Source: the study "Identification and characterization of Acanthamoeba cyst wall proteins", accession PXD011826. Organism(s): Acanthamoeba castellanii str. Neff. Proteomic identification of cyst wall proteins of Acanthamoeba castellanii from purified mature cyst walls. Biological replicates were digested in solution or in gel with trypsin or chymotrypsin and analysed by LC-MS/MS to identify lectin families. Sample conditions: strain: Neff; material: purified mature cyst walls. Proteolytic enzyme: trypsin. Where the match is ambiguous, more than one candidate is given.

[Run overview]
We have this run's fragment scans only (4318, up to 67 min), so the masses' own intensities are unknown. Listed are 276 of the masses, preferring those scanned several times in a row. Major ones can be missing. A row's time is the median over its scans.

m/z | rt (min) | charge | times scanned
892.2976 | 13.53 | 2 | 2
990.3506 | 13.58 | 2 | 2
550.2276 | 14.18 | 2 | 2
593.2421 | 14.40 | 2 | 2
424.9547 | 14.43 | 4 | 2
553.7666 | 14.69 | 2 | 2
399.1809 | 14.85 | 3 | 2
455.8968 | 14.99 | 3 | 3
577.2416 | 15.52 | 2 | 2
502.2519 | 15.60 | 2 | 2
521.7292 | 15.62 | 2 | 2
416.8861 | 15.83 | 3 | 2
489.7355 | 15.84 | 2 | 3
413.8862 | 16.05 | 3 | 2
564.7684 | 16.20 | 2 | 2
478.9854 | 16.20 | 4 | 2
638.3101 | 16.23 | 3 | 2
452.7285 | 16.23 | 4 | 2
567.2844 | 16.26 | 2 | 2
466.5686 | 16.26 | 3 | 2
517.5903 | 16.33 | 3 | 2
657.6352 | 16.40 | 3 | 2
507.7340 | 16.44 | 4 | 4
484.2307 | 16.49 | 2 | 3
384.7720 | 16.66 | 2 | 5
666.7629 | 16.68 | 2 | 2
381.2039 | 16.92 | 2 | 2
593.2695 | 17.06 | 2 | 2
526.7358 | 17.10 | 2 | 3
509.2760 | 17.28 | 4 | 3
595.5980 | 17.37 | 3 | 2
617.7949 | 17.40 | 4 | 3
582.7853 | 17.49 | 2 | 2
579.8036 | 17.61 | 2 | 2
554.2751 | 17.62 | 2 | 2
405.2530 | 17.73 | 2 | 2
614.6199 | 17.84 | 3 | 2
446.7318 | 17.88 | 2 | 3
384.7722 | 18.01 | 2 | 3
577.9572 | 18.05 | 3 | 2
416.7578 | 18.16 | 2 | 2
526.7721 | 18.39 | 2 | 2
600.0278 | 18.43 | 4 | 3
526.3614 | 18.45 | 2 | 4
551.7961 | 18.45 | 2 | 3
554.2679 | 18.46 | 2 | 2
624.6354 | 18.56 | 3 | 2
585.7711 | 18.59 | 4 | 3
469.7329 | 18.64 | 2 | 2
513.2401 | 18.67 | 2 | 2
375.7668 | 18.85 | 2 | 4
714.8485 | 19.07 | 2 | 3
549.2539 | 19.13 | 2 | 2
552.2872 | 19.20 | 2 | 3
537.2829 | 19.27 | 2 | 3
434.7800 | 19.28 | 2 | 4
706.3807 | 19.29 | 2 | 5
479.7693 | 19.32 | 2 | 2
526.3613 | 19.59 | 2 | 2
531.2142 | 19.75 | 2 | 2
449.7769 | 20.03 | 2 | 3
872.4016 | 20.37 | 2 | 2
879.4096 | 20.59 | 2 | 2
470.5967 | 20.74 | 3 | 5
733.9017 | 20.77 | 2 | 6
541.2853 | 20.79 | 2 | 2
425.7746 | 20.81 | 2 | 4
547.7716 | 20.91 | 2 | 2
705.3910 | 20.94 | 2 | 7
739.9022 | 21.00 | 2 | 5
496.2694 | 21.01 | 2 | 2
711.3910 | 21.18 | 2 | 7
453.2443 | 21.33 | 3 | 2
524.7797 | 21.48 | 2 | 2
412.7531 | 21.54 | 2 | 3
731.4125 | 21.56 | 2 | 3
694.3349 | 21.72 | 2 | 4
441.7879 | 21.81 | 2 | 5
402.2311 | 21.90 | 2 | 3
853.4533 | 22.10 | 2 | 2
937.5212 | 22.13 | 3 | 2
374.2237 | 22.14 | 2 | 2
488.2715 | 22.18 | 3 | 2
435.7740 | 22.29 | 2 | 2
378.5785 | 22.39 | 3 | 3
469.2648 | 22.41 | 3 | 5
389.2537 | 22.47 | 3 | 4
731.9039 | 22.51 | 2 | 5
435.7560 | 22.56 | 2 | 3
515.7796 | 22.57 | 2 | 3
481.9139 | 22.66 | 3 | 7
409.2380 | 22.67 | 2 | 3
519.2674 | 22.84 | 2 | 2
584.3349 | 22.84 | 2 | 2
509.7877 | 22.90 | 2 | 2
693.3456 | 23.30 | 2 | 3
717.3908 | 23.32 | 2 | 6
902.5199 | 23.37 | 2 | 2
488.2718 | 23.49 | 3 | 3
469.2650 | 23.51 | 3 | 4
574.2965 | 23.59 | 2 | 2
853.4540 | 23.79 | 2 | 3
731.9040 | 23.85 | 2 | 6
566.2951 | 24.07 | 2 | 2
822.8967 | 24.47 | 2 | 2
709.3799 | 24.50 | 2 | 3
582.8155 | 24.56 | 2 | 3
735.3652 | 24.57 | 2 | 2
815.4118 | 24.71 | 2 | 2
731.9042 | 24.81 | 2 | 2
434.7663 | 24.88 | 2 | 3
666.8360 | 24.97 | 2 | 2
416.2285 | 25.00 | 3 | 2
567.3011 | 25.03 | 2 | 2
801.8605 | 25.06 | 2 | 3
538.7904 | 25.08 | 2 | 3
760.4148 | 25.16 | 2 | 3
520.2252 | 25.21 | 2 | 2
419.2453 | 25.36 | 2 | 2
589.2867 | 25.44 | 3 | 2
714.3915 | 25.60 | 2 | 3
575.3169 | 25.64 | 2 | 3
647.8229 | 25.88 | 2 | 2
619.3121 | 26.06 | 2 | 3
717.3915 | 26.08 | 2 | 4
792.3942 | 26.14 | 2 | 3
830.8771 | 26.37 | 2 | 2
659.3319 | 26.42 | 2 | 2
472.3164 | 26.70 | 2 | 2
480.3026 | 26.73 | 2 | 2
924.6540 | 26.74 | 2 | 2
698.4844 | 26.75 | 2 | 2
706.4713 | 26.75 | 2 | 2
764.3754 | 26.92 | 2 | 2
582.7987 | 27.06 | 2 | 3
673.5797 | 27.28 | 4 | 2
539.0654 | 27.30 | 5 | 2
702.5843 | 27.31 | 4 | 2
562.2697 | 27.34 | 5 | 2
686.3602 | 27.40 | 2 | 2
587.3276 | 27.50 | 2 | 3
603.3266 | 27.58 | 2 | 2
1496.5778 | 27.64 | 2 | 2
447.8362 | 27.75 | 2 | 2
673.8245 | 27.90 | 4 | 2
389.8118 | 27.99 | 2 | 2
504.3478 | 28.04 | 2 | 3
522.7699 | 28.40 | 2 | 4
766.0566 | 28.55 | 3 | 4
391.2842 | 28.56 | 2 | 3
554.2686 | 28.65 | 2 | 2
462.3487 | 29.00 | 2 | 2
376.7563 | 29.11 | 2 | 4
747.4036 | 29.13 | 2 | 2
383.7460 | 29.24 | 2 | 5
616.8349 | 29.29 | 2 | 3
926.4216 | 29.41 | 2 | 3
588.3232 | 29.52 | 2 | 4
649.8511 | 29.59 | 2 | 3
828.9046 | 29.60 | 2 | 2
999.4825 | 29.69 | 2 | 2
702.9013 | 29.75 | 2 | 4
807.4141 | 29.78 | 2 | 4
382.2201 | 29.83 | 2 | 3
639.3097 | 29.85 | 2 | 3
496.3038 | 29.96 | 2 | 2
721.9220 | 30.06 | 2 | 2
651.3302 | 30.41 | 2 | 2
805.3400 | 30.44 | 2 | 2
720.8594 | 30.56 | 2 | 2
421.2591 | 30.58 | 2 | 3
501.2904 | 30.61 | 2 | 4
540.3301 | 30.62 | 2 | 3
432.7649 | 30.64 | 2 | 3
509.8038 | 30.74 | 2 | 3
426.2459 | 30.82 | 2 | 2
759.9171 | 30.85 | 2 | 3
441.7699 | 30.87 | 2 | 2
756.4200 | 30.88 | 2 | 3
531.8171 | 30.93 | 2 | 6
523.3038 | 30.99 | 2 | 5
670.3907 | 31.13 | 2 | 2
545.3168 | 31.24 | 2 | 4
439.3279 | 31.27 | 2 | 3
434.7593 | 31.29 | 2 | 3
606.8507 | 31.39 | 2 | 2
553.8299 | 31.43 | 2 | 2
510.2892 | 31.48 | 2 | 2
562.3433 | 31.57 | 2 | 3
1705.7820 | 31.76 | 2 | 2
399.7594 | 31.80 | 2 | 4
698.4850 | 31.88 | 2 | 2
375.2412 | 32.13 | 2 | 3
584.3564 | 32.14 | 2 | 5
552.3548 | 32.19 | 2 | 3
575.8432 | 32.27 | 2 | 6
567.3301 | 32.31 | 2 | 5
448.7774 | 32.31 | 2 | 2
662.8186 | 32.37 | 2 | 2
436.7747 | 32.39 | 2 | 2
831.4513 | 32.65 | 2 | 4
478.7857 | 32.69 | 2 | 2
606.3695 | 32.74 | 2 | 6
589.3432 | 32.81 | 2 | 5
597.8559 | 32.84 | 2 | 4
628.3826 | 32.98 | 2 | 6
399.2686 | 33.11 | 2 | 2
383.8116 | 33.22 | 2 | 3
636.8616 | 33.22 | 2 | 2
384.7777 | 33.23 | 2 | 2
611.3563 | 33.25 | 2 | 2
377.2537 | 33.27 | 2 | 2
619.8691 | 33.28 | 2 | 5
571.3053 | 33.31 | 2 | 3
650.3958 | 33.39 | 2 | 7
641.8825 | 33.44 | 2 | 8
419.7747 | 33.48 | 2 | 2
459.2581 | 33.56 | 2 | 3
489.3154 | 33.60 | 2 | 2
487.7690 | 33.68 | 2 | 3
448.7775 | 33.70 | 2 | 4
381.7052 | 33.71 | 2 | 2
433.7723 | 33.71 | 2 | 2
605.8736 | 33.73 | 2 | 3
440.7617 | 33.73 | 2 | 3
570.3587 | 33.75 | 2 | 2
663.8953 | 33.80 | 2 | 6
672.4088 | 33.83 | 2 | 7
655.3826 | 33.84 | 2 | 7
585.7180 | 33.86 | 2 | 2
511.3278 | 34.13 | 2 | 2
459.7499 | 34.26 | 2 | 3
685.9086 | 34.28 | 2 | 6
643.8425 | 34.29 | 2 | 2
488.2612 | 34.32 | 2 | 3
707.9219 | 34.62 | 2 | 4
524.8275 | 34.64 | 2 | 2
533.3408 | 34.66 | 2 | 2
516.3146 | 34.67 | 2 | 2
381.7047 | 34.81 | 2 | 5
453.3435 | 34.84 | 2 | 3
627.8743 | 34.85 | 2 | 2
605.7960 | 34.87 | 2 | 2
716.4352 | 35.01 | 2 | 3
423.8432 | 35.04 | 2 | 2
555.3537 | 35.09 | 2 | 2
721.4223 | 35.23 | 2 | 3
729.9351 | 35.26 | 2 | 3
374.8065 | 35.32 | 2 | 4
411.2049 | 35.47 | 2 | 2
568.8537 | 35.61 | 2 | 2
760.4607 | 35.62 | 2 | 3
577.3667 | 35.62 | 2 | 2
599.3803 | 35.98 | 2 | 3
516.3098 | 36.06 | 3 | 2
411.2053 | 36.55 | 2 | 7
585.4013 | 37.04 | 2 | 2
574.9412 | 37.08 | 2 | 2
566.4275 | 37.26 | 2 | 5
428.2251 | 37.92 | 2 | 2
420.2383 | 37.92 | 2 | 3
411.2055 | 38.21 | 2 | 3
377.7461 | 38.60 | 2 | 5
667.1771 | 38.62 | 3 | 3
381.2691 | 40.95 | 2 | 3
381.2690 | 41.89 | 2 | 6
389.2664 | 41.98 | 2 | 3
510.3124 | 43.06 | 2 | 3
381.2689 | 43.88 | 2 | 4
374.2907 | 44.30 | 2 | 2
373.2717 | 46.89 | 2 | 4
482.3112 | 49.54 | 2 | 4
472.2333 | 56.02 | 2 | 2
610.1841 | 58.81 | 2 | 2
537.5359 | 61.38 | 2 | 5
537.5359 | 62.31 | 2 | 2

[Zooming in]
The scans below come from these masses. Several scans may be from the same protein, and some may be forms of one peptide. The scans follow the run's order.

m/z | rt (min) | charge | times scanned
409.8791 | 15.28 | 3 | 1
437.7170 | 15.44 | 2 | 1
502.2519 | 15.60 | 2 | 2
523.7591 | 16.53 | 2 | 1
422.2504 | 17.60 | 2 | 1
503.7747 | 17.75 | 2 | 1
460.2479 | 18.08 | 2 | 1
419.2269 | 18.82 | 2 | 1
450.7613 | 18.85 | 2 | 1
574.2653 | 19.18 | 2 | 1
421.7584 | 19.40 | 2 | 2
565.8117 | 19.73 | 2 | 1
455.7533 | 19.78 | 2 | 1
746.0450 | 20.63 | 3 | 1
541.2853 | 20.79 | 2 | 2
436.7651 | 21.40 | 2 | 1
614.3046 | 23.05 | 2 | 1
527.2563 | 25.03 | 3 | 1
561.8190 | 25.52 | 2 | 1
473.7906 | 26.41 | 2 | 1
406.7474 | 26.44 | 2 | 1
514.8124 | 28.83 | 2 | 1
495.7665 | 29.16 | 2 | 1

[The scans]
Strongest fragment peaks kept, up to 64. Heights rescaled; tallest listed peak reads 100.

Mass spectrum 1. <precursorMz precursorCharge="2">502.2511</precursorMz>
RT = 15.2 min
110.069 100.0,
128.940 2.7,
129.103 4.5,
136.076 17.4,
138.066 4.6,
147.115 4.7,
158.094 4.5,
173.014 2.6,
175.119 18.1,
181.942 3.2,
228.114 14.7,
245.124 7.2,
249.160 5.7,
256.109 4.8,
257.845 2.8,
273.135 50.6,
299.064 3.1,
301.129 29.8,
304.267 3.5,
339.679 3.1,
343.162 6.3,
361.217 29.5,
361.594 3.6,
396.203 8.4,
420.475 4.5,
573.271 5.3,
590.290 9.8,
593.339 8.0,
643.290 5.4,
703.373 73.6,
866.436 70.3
Proposed peptides:
  HYINDVSR 0.90
Source protein: Nuclease domain containing protein (ACA1_023820, L8GSF0)
Marked peaks: Y immonium (136.076) | y1-NH3 (158.094) | y1 (175.119) | y2-NH3 (245.124) | a2 (273.135) | b2 (301.129) | int(IND) (343.162) | y3 (361.217) | b3-H2O (396.203) | y5 (590.290) | y6 (703.373) | y7 (866.436)

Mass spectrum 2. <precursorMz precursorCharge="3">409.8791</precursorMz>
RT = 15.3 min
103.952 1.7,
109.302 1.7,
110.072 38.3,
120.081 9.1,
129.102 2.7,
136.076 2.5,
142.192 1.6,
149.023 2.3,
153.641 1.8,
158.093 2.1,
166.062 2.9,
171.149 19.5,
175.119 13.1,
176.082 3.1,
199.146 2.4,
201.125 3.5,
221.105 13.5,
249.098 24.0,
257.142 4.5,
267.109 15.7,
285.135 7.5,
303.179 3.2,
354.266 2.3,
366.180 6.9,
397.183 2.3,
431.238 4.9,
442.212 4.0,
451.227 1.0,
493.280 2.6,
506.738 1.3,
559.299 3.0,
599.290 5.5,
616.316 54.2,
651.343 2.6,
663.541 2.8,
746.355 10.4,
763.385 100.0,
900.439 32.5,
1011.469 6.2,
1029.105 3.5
Proposed peptides:
  VVEHFGQQQR 0.99
Source protein: Nuclease domain containing protein (ACA1_023820, L8GSF0)
Marked peaks: H immonium (110.072) | F immonium (120.081) | y1-NH3 (158.093) | a2 (171.149) | y1 (175.119) | b2 (199.146) | int(EH-H2O) (249.098) | int(HF-CO) (257.142) | int(EH) (267.109) | int(HF) (285.135) | y2 (303.179) | int(VEH) (366.180) | y3 (431.238) | y7-NH3++ (442.212) | y8-NH3++ (506.738) | y4 (559.299) | y5-NH3 (599.290) | y5 (616.316) | y6-NH3 (746.355) | y6 (763.385) | y7 (900.439) | y8-H2O (1011.469)

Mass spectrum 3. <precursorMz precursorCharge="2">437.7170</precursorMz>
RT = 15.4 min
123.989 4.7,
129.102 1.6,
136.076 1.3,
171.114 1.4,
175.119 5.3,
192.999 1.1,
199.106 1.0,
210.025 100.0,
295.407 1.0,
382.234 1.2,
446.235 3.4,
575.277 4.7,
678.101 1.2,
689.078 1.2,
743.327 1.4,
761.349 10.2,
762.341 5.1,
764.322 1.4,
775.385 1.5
Proposed peptides:
  LGEEGVDR 0.90
Source protein: Transmembrane protein (ACA1_281230, L8H697)
Marked peaks: b2 (171.114) | y1 (175.119) | y4 (446.235) | y5 (575.277) | y7-H2O (743.327) | y7 (761.349)

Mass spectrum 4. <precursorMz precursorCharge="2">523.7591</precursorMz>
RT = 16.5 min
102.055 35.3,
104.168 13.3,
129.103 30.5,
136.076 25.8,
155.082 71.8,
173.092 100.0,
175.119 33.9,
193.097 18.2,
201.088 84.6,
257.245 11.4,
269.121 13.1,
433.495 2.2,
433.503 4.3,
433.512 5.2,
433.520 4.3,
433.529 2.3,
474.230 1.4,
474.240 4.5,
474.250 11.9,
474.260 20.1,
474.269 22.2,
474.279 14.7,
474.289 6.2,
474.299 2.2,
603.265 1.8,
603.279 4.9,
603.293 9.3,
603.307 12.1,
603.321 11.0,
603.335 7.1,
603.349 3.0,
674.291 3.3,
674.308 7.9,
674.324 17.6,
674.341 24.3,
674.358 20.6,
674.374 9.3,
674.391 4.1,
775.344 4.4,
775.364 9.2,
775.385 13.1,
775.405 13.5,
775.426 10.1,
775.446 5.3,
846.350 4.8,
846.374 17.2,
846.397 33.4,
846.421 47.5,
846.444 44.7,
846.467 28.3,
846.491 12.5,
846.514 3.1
Proposed peptides:
  AEATAEGLER 0.90
Source protein: SPFH domain / Band 7 family protein (ACA1_156480, L8GK25)
Marked peaks: E immonium (102.055) | a2 (173.092) | y1 (175.119) | b2 (201.088) | y4 (474.269) | y5 (603.307) | y6 (674.341) | y7 (775.385) | y8 (846.421)

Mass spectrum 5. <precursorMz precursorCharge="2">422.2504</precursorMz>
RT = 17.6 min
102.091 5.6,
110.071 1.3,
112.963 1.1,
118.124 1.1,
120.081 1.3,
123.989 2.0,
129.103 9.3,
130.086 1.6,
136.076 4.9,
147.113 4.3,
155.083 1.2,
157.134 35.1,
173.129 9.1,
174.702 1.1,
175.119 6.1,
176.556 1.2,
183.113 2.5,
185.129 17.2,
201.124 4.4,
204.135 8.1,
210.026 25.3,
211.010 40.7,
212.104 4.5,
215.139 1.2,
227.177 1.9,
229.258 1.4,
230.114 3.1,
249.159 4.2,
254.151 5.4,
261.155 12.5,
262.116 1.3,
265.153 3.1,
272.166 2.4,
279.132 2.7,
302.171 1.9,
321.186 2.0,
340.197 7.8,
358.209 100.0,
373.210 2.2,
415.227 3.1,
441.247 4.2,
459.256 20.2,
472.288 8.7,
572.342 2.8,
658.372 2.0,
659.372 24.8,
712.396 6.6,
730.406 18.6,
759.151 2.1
Proposed peptides:
  IASITPGGK 0.99
Source protein: CBS domain containing protein (ACA1_147740, L8GJM0)
Marked peaks: y1-H2O (129.103) | y1-NH3 (130.086) | y1 (147.113) | int(PG) (155.083) | a2 (157.134) | int(SI-CO) (173.129) | int(SI-H2O) (183.113) | b2 (185.129) | int(SI) (201.124) | y2 (204.135) | int(PGG) (212.104) | int(IT) (215.139) | b3-H2O (254.151) | y3 (261.155) | int(SIT) (302.171) | y7-H2O++ (321.186) | y4-H2O (340.197) | y4 (358.209) | int(ASIT) (373.210) | y5-H2O (441.247) | y5 (459.256) | y6 (572.342) | y7 (659.372) | y8-H2O (712.396) | y8 (730.406)

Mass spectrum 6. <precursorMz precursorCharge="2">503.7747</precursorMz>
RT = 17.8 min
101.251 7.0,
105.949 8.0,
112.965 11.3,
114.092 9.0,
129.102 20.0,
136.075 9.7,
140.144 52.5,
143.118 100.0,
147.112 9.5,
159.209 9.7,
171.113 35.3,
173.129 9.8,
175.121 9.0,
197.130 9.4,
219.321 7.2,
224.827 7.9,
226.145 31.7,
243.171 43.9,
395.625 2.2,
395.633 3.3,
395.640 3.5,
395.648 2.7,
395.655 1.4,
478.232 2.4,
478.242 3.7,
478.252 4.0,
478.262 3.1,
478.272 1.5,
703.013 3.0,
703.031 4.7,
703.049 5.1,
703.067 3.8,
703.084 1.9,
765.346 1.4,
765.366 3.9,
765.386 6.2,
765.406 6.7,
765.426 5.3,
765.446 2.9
Proposed peptides: no confident match

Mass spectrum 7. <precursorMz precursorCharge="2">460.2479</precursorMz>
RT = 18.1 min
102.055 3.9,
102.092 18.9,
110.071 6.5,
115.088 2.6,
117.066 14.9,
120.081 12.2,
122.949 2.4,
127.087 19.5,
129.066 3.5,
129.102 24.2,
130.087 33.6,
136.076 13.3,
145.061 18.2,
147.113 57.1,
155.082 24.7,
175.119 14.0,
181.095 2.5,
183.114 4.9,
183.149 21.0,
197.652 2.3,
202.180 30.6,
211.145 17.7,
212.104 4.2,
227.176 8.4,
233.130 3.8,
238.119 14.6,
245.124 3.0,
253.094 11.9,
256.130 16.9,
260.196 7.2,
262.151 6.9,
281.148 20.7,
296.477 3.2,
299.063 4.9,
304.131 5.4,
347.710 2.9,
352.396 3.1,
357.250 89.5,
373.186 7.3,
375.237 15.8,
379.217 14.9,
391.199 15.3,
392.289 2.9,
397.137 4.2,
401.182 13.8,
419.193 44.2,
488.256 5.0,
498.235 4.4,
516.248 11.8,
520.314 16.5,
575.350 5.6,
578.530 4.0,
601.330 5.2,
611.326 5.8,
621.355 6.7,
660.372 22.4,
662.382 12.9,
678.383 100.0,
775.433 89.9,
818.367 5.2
Proposed peptides:
  SGPGTYPIK 0.99
Source protein: Transport protein Sec61 alpha subunit, putative (ACA1_149400, L8HC03)
Marked peaks: a2 (117.066) | int(GP-CO) (127.087) | y1-H2O (129.102) | y1-NH3 (130.087) | Y immonium (136.076) | b2 (145.061) | y1 (147.113) | int(GP) (155.082) | int(PI-CO) (183.149) | int(PI) (211.145) | int(GPG) (212.104) | int(PGT-H2O) (238.119) | int(PGT) (256.130) | y2 (260.196) | y3 (357.250) | y7-H2O++ (379.217) | int(PGTY) (419.193) | int(PGTYP) (516.248) | y4 (520.314) | y5 (621.355) | y6-H2O (660.372) | y6 (678.383) | y7 (775.433)

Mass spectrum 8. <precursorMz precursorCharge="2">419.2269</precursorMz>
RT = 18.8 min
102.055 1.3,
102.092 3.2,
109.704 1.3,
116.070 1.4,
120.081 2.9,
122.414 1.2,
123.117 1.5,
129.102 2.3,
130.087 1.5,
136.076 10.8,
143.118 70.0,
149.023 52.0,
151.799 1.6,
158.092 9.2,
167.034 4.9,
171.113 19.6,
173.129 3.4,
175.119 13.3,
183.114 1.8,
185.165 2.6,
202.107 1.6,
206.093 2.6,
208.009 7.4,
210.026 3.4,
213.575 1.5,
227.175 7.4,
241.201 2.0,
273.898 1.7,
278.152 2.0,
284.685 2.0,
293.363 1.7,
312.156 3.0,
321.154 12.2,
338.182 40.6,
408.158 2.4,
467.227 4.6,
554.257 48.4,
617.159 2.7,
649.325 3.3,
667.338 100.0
Proposed peptides:
  AVLSEYR 0.85
Source protein: Small GTPbinding protein (ACA1_061080, L8GWJ2)
Marked peaks: E immonium (102.055) | Y immonium (136.076) | a2 (143.118) | y1-NH3 (158.092) | b2 (171.113) | y1 (175.119) | y2-NH3 (321.154) | y2 (338.182) | y3 (467.227) | y4 (554.257) | y5-H2O (649.325) | y5 (667.338)

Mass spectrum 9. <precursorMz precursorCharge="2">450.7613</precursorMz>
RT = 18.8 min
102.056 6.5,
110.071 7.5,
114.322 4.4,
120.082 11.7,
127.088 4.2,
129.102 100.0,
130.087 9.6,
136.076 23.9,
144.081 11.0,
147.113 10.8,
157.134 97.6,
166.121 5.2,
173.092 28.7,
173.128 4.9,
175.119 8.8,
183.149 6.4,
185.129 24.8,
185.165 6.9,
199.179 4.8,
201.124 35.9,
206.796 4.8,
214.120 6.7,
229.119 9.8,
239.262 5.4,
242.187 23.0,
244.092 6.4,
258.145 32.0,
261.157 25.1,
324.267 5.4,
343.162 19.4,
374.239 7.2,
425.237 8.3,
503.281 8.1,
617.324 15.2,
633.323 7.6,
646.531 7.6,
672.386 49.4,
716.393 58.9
Proposed peptides:
  AIVNEINK 0.98
Source protein: SPFH domain / Band 7 family protein (ACA1_156480, L8GK25)
Marked peaks: E immonium (102.056) | y1-H2O (129.102) | y1-NH3 (130.087) | y1 (147.113) | a2 (157.134) | b2 (185.129) | y2 (261.157) | int(VNE) (343.162) | y3 (374.239) | y4 (503.281) | y5 (617.324) | y6 (716.393)

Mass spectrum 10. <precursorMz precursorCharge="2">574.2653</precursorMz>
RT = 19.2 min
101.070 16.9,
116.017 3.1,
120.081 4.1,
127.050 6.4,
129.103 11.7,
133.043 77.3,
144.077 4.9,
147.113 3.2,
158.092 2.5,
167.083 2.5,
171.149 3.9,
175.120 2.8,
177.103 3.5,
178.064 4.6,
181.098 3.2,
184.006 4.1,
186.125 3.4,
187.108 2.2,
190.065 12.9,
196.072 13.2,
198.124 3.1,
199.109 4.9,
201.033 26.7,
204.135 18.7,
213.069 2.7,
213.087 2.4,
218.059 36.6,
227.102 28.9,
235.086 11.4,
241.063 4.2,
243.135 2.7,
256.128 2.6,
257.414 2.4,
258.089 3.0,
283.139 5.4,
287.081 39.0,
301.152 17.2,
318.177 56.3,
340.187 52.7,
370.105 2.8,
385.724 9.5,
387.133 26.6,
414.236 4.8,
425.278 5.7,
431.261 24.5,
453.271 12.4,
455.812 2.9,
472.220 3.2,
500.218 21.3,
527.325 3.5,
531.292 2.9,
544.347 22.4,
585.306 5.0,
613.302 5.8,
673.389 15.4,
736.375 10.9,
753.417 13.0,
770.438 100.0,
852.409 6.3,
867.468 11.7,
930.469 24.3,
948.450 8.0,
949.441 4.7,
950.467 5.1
Proposed peptides:
  GC[+57.0215]C[+57.0215]PELINGK 0.99
Source protein: Uncharacterized protein (ACA1_117050, L8H4T8)
Marked peaks: y1-H2O (129.103) | C(cam) immonium (133.043) | y1 (147.113) | y2-H2O (186.125) | y2-NH3 (187.108) | a2 (190.065) | int(PE-CO) (199.109) | y2 (204.135) | b2 (218.059) | int(PE) (227.102) | int(EL) (243.135) | int(C[+57.0215]P) (258.089) | y3-NH3 (301.152) | y3 (318.177) | int(PEL) (340.187) | y7++ (385.724) | int(C[+57.0215]PE) (387.133) | y4-NH3 (414.236) | y4 (431.261) | int(PELI) (453.271) | int(C[+57.0215]PEL) (500.218) | y5 (544.347) | y6 (673.389) | y7-NH3 (753.417) | y7 (770.438) | y8 (930.469)

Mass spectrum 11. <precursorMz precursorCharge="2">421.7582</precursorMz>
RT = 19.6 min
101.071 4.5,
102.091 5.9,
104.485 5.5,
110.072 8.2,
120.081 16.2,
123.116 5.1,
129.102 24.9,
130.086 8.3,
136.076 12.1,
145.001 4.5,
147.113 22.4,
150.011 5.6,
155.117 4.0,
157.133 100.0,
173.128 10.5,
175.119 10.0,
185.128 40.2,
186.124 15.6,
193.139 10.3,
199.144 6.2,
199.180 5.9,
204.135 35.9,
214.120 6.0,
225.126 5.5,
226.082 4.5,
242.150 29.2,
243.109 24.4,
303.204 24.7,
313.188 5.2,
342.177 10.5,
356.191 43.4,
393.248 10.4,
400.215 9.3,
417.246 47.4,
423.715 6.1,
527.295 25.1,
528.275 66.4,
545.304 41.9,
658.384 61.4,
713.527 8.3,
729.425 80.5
Proposed peptides:
  LAIQNVGK 0.99
Source protein: 26S proteasome regulatory complex subunit RPN11, putative (ACA1_073080, L8HDT5)
Marked peaks: Q immonium (101.071) | y1-H2O (129.102) | y1-NH3 (130.086) | y1 (147.113) | a2 (157.133) | b2 (185.128) | y2-H2O (186.124) | y2 (204.135) | int(NV) (214.120) | int(IQ) (242.150) | int(QN) (243.109) | y3 (303.204) | int(AIQ) (313.188) | int(QNV) (342.177) | int(IQN) (356.191) | y4-NH3 (400.215) | y4 (417.246) | y5-NH3 (528.275) | y5 (545.304) | y6 (658.384) | y7 (729.425)

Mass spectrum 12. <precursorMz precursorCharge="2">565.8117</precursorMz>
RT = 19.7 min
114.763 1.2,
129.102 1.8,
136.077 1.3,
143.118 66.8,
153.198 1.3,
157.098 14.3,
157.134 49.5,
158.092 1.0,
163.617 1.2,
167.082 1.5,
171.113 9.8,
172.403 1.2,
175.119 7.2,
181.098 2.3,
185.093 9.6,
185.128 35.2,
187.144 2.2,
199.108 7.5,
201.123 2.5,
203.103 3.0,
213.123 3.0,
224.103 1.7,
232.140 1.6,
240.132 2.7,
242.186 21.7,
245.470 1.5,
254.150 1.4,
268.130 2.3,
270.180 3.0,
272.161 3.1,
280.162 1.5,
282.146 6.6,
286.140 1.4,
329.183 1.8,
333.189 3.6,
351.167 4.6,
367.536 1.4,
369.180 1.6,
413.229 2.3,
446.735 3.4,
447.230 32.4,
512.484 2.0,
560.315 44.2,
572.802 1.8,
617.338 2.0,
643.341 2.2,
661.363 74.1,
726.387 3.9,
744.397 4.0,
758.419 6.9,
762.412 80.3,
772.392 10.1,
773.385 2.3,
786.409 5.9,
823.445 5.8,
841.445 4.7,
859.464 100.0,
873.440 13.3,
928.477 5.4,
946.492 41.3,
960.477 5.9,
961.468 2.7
Proposed peptides:
  ALSPTTINTGR 0.99
Source protein: Transport protein Sec61 alpha subunit, putative (ACA1_149400, L8HC03)
Marked peaks: int(SP-CO) (157.098) | a2 (157.134) | y1-NH3 (158.092) | int(SP-H2O) (167.082) | int(PT-CO) (171.113) | y1 (175.119) | int(PT-H2O) (181.098) | int(SP) (185.093) | b2 (185.128) | int(PT) (199.108) | int(LS) (201.123) | int(TT) (203.103) | y2 (232.140) | b3-H2O (254.150) | int(SPT-H2O) (268.130) | b3 (272.161) | int(SPT) (286.140) | int(TIN) (329.183) | y3 (333.189) | y4 (447.230) | y5 (560.315) | y6 (661.363) | y7-H2O (744.397) | y7 (762.412) | y8-H2O (841.445) | y8 (859.464) | y9-H2O (928.477) | y9 (946.492)

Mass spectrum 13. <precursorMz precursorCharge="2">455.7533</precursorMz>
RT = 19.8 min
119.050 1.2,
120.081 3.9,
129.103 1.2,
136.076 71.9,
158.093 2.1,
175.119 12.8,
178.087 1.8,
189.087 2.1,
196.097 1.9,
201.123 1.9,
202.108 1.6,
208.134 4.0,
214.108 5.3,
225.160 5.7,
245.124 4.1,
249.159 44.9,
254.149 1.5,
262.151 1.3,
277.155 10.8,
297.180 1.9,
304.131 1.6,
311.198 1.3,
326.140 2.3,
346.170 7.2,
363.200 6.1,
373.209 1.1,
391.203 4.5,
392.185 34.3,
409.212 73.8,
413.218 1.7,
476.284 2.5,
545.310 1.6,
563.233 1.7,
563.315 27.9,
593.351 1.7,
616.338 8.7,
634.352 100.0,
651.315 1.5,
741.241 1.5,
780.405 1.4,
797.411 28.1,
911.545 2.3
Proposed peptides:
  LYASITSR 0.99
Source protein: 40S ribosomal protein S8 (ACA1_288920, L8HJ08)
Marked peaks: Y immonium (136.076) | y1-NH3 (158.093) | y1 (175.119) | int(TS) (189.087) | int(SI) (201.123) | y2-NH3 (245.124) | a2 (249.159) | y2 (262.151) | b2 (277.155) | y3-NH3 (346.170) | y3 (363.200) | int(ASIT) (373.209) | y4 (476.284) | y5-H2O (545.310) | y5 (563.315) | y6-H2O (616.338) | y6 (634.352) | y7 (797.411)

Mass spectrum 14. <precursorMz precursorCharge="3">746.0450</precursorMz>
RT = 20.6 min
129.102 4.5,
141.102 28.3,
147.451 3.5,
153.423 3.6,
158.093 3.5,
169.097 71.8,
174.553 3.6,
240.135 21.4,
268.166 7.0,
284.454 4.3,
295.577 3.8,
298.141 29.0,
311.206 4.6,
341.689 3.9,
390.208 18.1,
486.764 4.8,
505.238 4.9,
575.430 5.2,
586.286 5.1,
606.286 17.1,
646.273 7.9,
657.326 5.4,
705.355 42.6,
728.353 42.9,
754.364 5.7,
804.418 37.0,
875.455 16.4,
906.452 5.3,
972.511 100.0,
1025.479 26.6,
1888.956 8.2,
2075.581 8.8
Proposed peptides:
  KEGEAAAAPAEPAAPAVVTDNTR 0.99
Source protein: 40S ribosomal protein S8 (ACA1_288920, L8HJ08)
Marked peaks: int(AP-CO) (141.102) | y1-NH3 (158.093) | int(AP) (169.097) | b2-H2O (240.135) | int(PAV) (268.166) | b3-NH3 (298.141) | y3 (390.208) | y9++ (486.764) | y4 (505.238) | b6 (586.286) | y5 (606.286) | b7 (657.326) | y6 (705.355) | b8 (728.353) | y7 (804.418) | y8 (875.455) | y9 (972.511) | b11 (1025.479)

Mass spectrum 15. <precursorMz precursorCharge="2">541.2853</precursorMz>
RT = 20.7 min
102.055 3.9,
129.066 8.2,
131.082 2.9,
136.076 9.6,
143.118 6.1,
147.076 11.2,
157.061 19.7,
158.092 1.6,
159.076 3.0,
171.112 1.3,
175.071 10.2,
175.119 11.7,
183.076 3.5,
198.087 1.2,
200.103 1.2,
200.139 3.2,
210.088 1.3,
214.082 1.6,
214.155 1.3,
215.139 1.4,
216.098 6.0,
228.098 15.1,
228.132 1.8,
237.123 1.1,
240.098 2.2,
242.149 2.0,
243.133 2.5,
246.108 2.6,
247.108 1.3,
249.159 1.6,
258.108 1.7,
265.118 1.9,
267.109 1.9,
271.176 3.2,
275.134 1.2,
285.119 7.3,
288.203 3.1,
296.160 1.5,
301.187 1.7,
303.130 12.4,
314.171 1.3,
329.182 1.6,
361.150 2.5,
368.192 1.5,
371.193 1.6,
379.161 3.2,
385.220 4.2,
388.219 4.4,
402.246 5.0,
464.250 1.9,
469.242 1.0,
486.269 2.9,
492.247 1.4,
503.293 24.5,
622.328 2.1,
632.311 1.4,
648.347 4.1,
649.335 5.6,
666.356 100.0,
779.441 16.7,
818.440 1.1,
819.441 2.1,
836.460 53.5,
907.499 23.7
Proposed peptides: unknown

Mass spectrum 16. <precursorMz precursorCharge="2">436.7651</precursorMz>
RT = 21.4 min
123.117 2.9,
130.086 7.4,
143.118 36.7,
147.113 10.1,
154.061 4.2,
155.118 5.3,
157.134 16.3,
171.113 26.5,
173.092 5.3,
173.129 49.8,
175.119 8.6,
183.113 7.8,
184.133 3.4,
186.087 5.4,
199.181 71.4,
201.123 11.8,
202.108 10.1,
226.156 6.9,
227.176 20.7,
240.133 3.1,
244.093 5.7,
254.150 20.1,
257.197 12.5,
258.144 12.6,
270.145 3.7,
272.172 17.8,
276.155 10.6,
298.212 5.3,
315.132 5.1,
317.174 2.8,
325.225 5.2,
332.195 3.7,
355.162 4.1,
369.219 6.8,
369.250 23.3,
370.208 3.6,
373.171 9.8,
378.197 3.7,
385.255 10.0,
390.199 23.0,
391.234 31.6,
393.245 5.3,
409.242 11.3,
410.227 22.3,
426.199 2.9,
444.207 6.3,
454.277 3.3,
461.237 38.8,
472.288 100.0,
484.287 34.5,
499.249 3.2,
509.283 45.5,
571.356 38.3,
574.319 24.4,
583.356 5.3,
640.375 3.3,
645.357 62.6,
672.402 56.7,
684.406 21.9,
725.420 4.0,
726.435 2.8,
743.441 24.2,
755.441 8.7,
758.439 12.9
Proposed peptides:
  ILALANEK as its M+1 isotope 0.90
Source protein: RNA helicase (ACA1_349660, L8GJC9)
Marked peaks: y1-NH3 (130.086) | y1 (147.113) | a2 (199.181) | b2 (227.176) | y2-H2O (258.144) | y2 (276.155) | b3 (298.212) | int(ANE) (315.132) | int(LALA) (369.250) | int(ALAN) (370.208) | y3-NH3 (373.171) | y3 (390.199) | y4-NH3 (444.207) | y4 (461.237) | y5 (574.319) | y6 (645.357) | b7 (725.420) | y7 (758.439)

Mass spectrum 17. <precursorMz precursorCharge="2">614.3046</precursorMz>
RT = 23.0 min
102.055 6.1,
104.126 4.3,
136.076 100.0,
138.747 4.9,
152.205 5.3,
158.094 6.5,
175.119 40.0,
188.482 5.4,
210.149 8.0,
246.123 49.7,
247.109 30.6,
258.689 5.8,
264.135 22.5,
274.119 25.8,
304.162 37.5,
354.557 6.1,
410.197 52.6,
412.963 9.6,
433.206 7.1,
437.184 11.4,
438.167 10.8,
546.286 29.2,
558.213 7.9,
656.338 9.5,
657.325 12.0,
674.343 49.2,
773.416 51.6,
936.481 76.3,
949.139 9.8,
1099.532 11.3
Proposed peptides:
  QYYVQLEER 0.99
Source protein: RNA helicase (ACA1_349660, L8GJC9)
Marked peaks: E immonium (102.055) | Y immonium (136.076) | y1-NH3 (158.094) | y1 (175.119) | a2 (264.135) | b2-H2O (274.119) | y2 (304.162) | y3 (433.206) | b3-H2O (437.184) | b3-NH3 (438.167) | y4 (546.286) | y5-H2O (656.338) | y5-NH3 (657.325) | y5 (674.343) | y6 (773.416) | y7 (936.481) | y8 (1099.532)

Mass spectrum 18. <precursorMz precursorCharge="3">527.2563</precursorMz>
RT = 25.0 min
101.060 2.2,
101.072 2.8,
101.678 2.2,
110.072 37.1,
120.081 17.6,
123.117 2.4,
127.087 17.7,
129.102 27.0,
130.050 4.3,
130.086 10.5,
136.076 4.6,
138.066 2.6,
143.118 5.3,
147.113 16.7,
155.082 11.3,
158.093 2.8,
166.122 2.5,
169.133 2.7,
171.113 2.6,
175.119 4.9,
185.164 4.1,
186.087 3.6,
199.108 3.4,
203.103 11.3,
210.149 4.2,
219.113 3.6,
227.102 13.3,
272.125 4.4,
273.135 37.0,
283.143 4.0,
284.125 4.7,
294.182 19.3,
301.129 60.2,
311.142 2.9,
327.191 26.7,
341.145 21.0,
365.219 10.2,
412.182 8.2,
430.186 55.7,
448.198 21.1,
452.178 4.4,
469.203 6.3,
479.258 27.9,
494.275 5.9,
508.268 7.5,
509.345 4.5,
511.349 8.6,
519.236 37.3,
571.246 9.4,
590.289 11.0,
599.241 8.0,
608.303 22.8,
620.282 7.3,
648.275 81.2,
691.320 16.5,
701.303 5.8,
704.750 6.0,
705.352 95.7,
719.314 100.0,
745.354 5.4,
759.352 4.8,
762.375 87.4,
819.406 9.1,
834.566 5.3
Proposed peptides:
  HYFAEAVGPENAFK 0.99
Source protein: Mitochondrial phosphate transporter, putative (ACA1_173800, L8HHN8)
Marked peaks: H immonium (110.072) | F immonium (120.081) | int(GP-CO) (127.087) | y1-H2O (129.102) | y1-NH3 (130.086) | Y immonium (136.076) | int(AV-CO) (143.118) | y1 (147.113) | int(GP) (155.082) | int(NA-CO) (158.093) | int(AV) (171.113) | int(NA) (186.087) | int(PE-CO) (199.108) | int(FA) (219.113) | int(PE) (227.102) | int(AEA) (272.125) | a2 (273.135) | int(GPE) (284.125) | y2 (294.182) | b2 (301.129) | int(PEN) (341.145) | y3 (365.219) | int(PENA) (412.182) | b3-H2O (430.186) | b3 (448.198) | y4 (479.258) | b4 (519.236) | y5-H2O (590.289) | y5 (608.303) | a5 (620.282) | b5 (648.275) | a6 (691.320) | b6-H2O (701.303) | y6 (705.352) | b6 (719.314) | y7-NH3 (745.354) | y7 (762.375)

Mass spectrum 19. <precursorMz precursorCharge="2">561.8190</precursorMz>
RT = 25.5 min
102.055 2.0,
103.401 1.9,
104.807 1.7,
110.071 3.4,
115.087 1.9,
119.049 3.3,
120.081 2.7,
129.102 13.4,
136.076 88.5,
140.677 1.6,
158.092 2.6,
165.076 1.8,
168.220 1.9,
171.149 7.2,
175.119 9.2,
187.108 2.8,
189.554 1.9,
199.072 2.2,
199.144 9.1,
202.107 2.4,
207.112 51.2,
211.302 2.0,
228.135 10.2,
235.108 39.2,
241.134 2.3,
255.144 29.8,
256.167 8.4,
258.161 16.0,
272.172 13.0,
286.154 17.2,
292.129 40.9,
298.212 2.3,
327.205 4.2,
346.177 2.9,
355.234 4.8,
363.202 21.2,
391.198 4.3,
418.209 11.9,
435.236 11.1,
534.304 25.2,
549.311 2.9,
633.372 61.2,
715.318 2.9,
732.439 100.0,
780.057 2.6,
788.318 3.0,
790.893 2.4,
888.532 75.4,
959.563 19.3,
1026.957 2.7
Proposed peptides:
  YAGVVVVYPR 0.99
Source protein: Ferredoxin, putative (ACA1_282740, L8H8Q7)
Marked peaks: Y immonium (136.076) | y1-NH3 (158.092) | int(VV-CO) (171.149) | y1 (175.119) | int(VV) (199.144) | a2 (207.112) | int(AGV) (228.135) | b2 (235.108) | y2-NH3 (255.144) | int(GVV) (256.167) | y2 (272.172) | b3 (292.129) | int(VVV) (298.212) | int(AGVV) (327.205) | int(GVVV) (355.234) | a4 (363.202) | b4 (391.198) | y3-NH3 (418.209) | y3 (435.236) | y4 (534.304) | y5 (633.372) | y6 (732.439) | y8 (888.532) | y9 (959.563)

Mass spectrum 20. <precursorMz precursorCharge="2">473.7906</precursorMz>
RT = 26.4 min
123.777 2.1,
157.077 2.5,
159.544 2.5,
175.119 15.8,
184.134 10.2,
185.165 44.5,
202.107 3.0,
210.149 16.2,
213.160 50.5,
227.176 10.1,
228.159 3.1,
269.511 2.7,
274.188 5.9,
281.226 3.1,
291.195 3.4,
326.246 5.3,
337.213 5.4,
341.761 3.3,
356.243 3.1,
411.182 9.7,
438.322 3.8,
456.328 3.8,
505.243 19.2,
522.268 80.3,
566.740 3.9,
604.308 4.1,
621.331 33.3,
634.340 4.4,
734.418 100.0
Proposed peptides:
  VLLVPSYR 0.95
Source protein: Nuclease domain containing protein (ACA1_023820, L8GSF0)
Marked peaks: y1 (175.119) | a2 (185.165) | b2 (213.160) | int(LL) (227.176) | b3 (326.246) | y4-NH3 (505.243) | y4 (522.268) | y5-NH3 (604.308) | y5 (621.331) | y6 (734.418)

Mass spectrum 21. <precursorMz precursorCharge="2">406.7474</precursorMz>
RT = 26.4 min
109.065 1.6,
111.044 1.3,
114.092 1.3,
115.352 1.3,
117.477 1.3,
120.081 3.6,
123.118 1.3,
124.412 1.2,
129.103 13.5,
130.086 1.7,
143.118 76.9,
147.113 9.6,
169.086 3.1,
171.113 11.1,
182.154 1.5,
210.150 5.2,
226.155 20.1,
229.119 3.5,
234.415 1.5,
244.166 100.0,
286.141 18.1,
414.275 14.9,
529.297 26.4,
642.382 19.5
Proposed peptides:
  GIIDGLPK 0.99
Source protein: Mitochondrial phosphate transporter, putative (ACA1_173800, L8HHN8)
Marked peaks: y1-H2O (129.103) | y1-NH3 (130.086) | a2 (143.118) | y1 (147.113) | b2 (171.113) | y2-H2O (226.155) | int(ID) (229.119) | y2 (244.166) | int(IDG) (286.141) | y4 (414.275) | y5 (529.297) | y6 (642.382)

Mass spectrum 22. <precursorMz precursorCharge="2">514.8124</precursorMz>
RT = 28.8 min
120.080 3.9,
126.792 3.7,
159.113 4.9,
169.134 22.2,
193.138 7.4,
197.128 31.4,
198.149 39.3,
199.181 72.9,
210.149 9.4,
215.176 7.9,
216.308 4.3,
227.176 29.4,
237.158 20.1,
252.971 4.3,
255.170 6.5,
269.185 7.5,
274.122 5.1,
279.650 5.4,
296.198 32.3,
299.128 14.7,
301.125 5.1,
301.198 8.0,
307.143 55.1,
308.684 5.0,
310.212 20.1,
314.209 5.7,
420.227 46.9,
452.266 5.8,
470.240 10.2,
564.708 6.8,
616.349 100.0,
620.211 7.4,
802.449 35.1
Proposed peptides:
  ILSVPVLC[+57.0215]K 0.98
Source protein: CBS domain containing protein (ACA1_147740, L8GJM0)
Marked peaks: int(VP-CO) (169.134) | int(VP) (197.128) | a2 (199.181) | b2 (227.176) | int(LC[+57.0215]) (274.122) | b3-H2O (296.198) | y2 (307.143) | int(PVL) (310.212) | b3 (314.209) | y3 (420.227) | int(PVLC[+57.0215]) (470.240) | y5 (616.349) | y7 (802.449)

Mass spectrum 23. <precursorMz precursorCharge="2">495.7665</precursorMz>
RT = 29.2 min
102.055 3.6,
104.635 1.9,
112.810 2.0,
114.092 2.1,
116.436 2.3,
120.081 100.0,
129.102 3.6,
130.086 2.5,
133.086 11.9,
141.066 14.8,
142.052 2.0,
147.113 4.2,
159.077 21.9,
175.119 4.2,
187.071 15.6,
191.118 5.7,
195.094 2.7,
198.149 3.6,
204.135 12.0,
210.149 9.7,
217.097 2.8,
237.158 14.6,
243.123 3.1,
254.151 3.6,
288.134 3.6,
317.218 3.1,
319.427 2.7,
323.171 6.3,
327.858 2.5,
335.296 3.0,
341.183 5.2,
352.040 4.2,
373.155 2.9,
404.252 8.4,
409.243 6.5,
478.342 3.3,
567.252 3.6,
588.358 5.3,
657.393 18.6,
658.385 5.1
Proposed peptides: no confident match

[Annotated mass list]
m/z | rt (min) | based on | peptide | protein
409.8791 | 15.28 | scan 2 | VVEHFGQQQR | Nuclease domain containing protein (L8GSF0)
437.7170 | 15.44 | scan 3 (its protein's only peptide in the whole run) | LGEEGVDR | Transmembrane protein (L8H697) (rests on one peptide)
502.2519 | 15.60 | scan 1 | HYINDVSR | Nuclease domain containing protein (L8GSF0)
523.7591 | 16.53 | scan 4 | AEATAEGLER | SPFH domain / Band 7 family protein (L8GK25)
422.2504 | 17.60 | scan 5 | IASITPGGK | CBS domain containing protein (L8GJM0)
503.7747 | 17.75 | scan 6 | not assigned | -
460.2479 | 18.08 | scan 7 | SGPGTYPIK | Transport protein Sec61 alpha subunit, putative (L8HC03)
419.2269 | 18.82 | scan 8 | AVLSEYR | Small GTPbinding protein (L8GWJ2)
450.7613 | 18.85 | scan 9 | AIVNEINK | SPFH domain / Band 7 family protein (L8GK25)
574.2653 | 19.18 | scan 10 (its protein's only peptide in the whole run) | GC[+57.0215]C[+57.0215]PELINGK | Uncharacterized protein (L8H4T8) (rests on one peptide)
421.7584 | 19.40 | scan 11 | LAIQNVGK | 26S proteasome regulatory complex subunit RPN11, putative (L8HDT5)
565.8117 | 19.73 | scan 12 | ALSPTTINTGR | Transport protein Sec61 alpha subunit, putative (L8HC03)
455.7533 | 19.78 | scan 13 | LYASITSR | 40S ribosomal protein S8 (L8HJ08)
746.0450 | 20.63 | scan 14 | KEGEAAAAPAEPAAPAVVTDNTR | 40S ribosomal protein S8 (L8HJ08)
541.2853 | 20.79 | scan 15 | not assigned | -
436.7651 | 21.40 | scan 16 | ILALANEK as its M+1 isotope | RNA helicase (L8GJC9)
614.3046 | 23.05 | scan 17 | QYYVQLEER | RNA helicase (L8GJC9)
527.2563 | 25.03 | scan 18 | HYFAEAVGPENAFK | Mitochondrial phosphate transporter, putative (L8HHN8)
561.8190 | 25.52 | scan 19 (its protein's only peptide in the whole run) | YAGVVVVYPR | Ferredoxin, putative (L8H8Q7) (rests on one peptide)
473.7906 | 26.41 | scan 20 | VLLVPSYR | Nuclease domain containing protein (L8GSF0)
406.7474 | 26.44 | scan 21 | GIIDGLPK | Mitochondrial phosphate transporter, putative (L8HHN8)
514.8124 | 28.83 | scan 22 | ILSVPVLC[+57.0215]K | CBS domain containing protein (L8GJM0)
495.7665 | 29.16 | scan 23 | not assigned | -

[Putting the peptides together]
- Scans 1, 2 and 20: 3 peptides of Nuclease domain containing protein (ACA1_023820, L8GSF0). These scans cover residues 310-317, 589-598 and 627-634 of its 1049 residues.
- Scans 4 and 9: 2 peptides of SPFH domain / Band 7 family protein (ACA1_156480, L8GK25). These scans cover residues 180-187 and 275-284 of its 383 residues.
- Scans 5 and 22: 2 peptides of CBS domain containing protein (ACA1_147740, L8GJM0). These scans cover residues 49-57 and 262-270 of its 353 residues.
- Scans 7 and 12: 2 peptides of Transport protein Sec61 alpha subunit, putative (ACA1_149400, L8HC03). These scans cover residues 184-194 and 263-271 of its 462 residues.
- Scans 13 and 14: 2 peptides of 40S ribosomal protein S8 (ACA1_288920, L8HJ08). These scans cover residues 162-184 and 210-217 of its 250 residues.
- Scans 16 and 17: 2 peptides of RNA helicase (ACA1_349660, L8GJC9). These scans cover residues 178-185 and 266-274 of its 464 residues.
- Scans 18 and 21: 2 peptides of Mitochondrial phosphate transporter, putative (ACA1_173800, L8HHN8). These scans cover residues 105-118 and 158-165 of its 325 residues.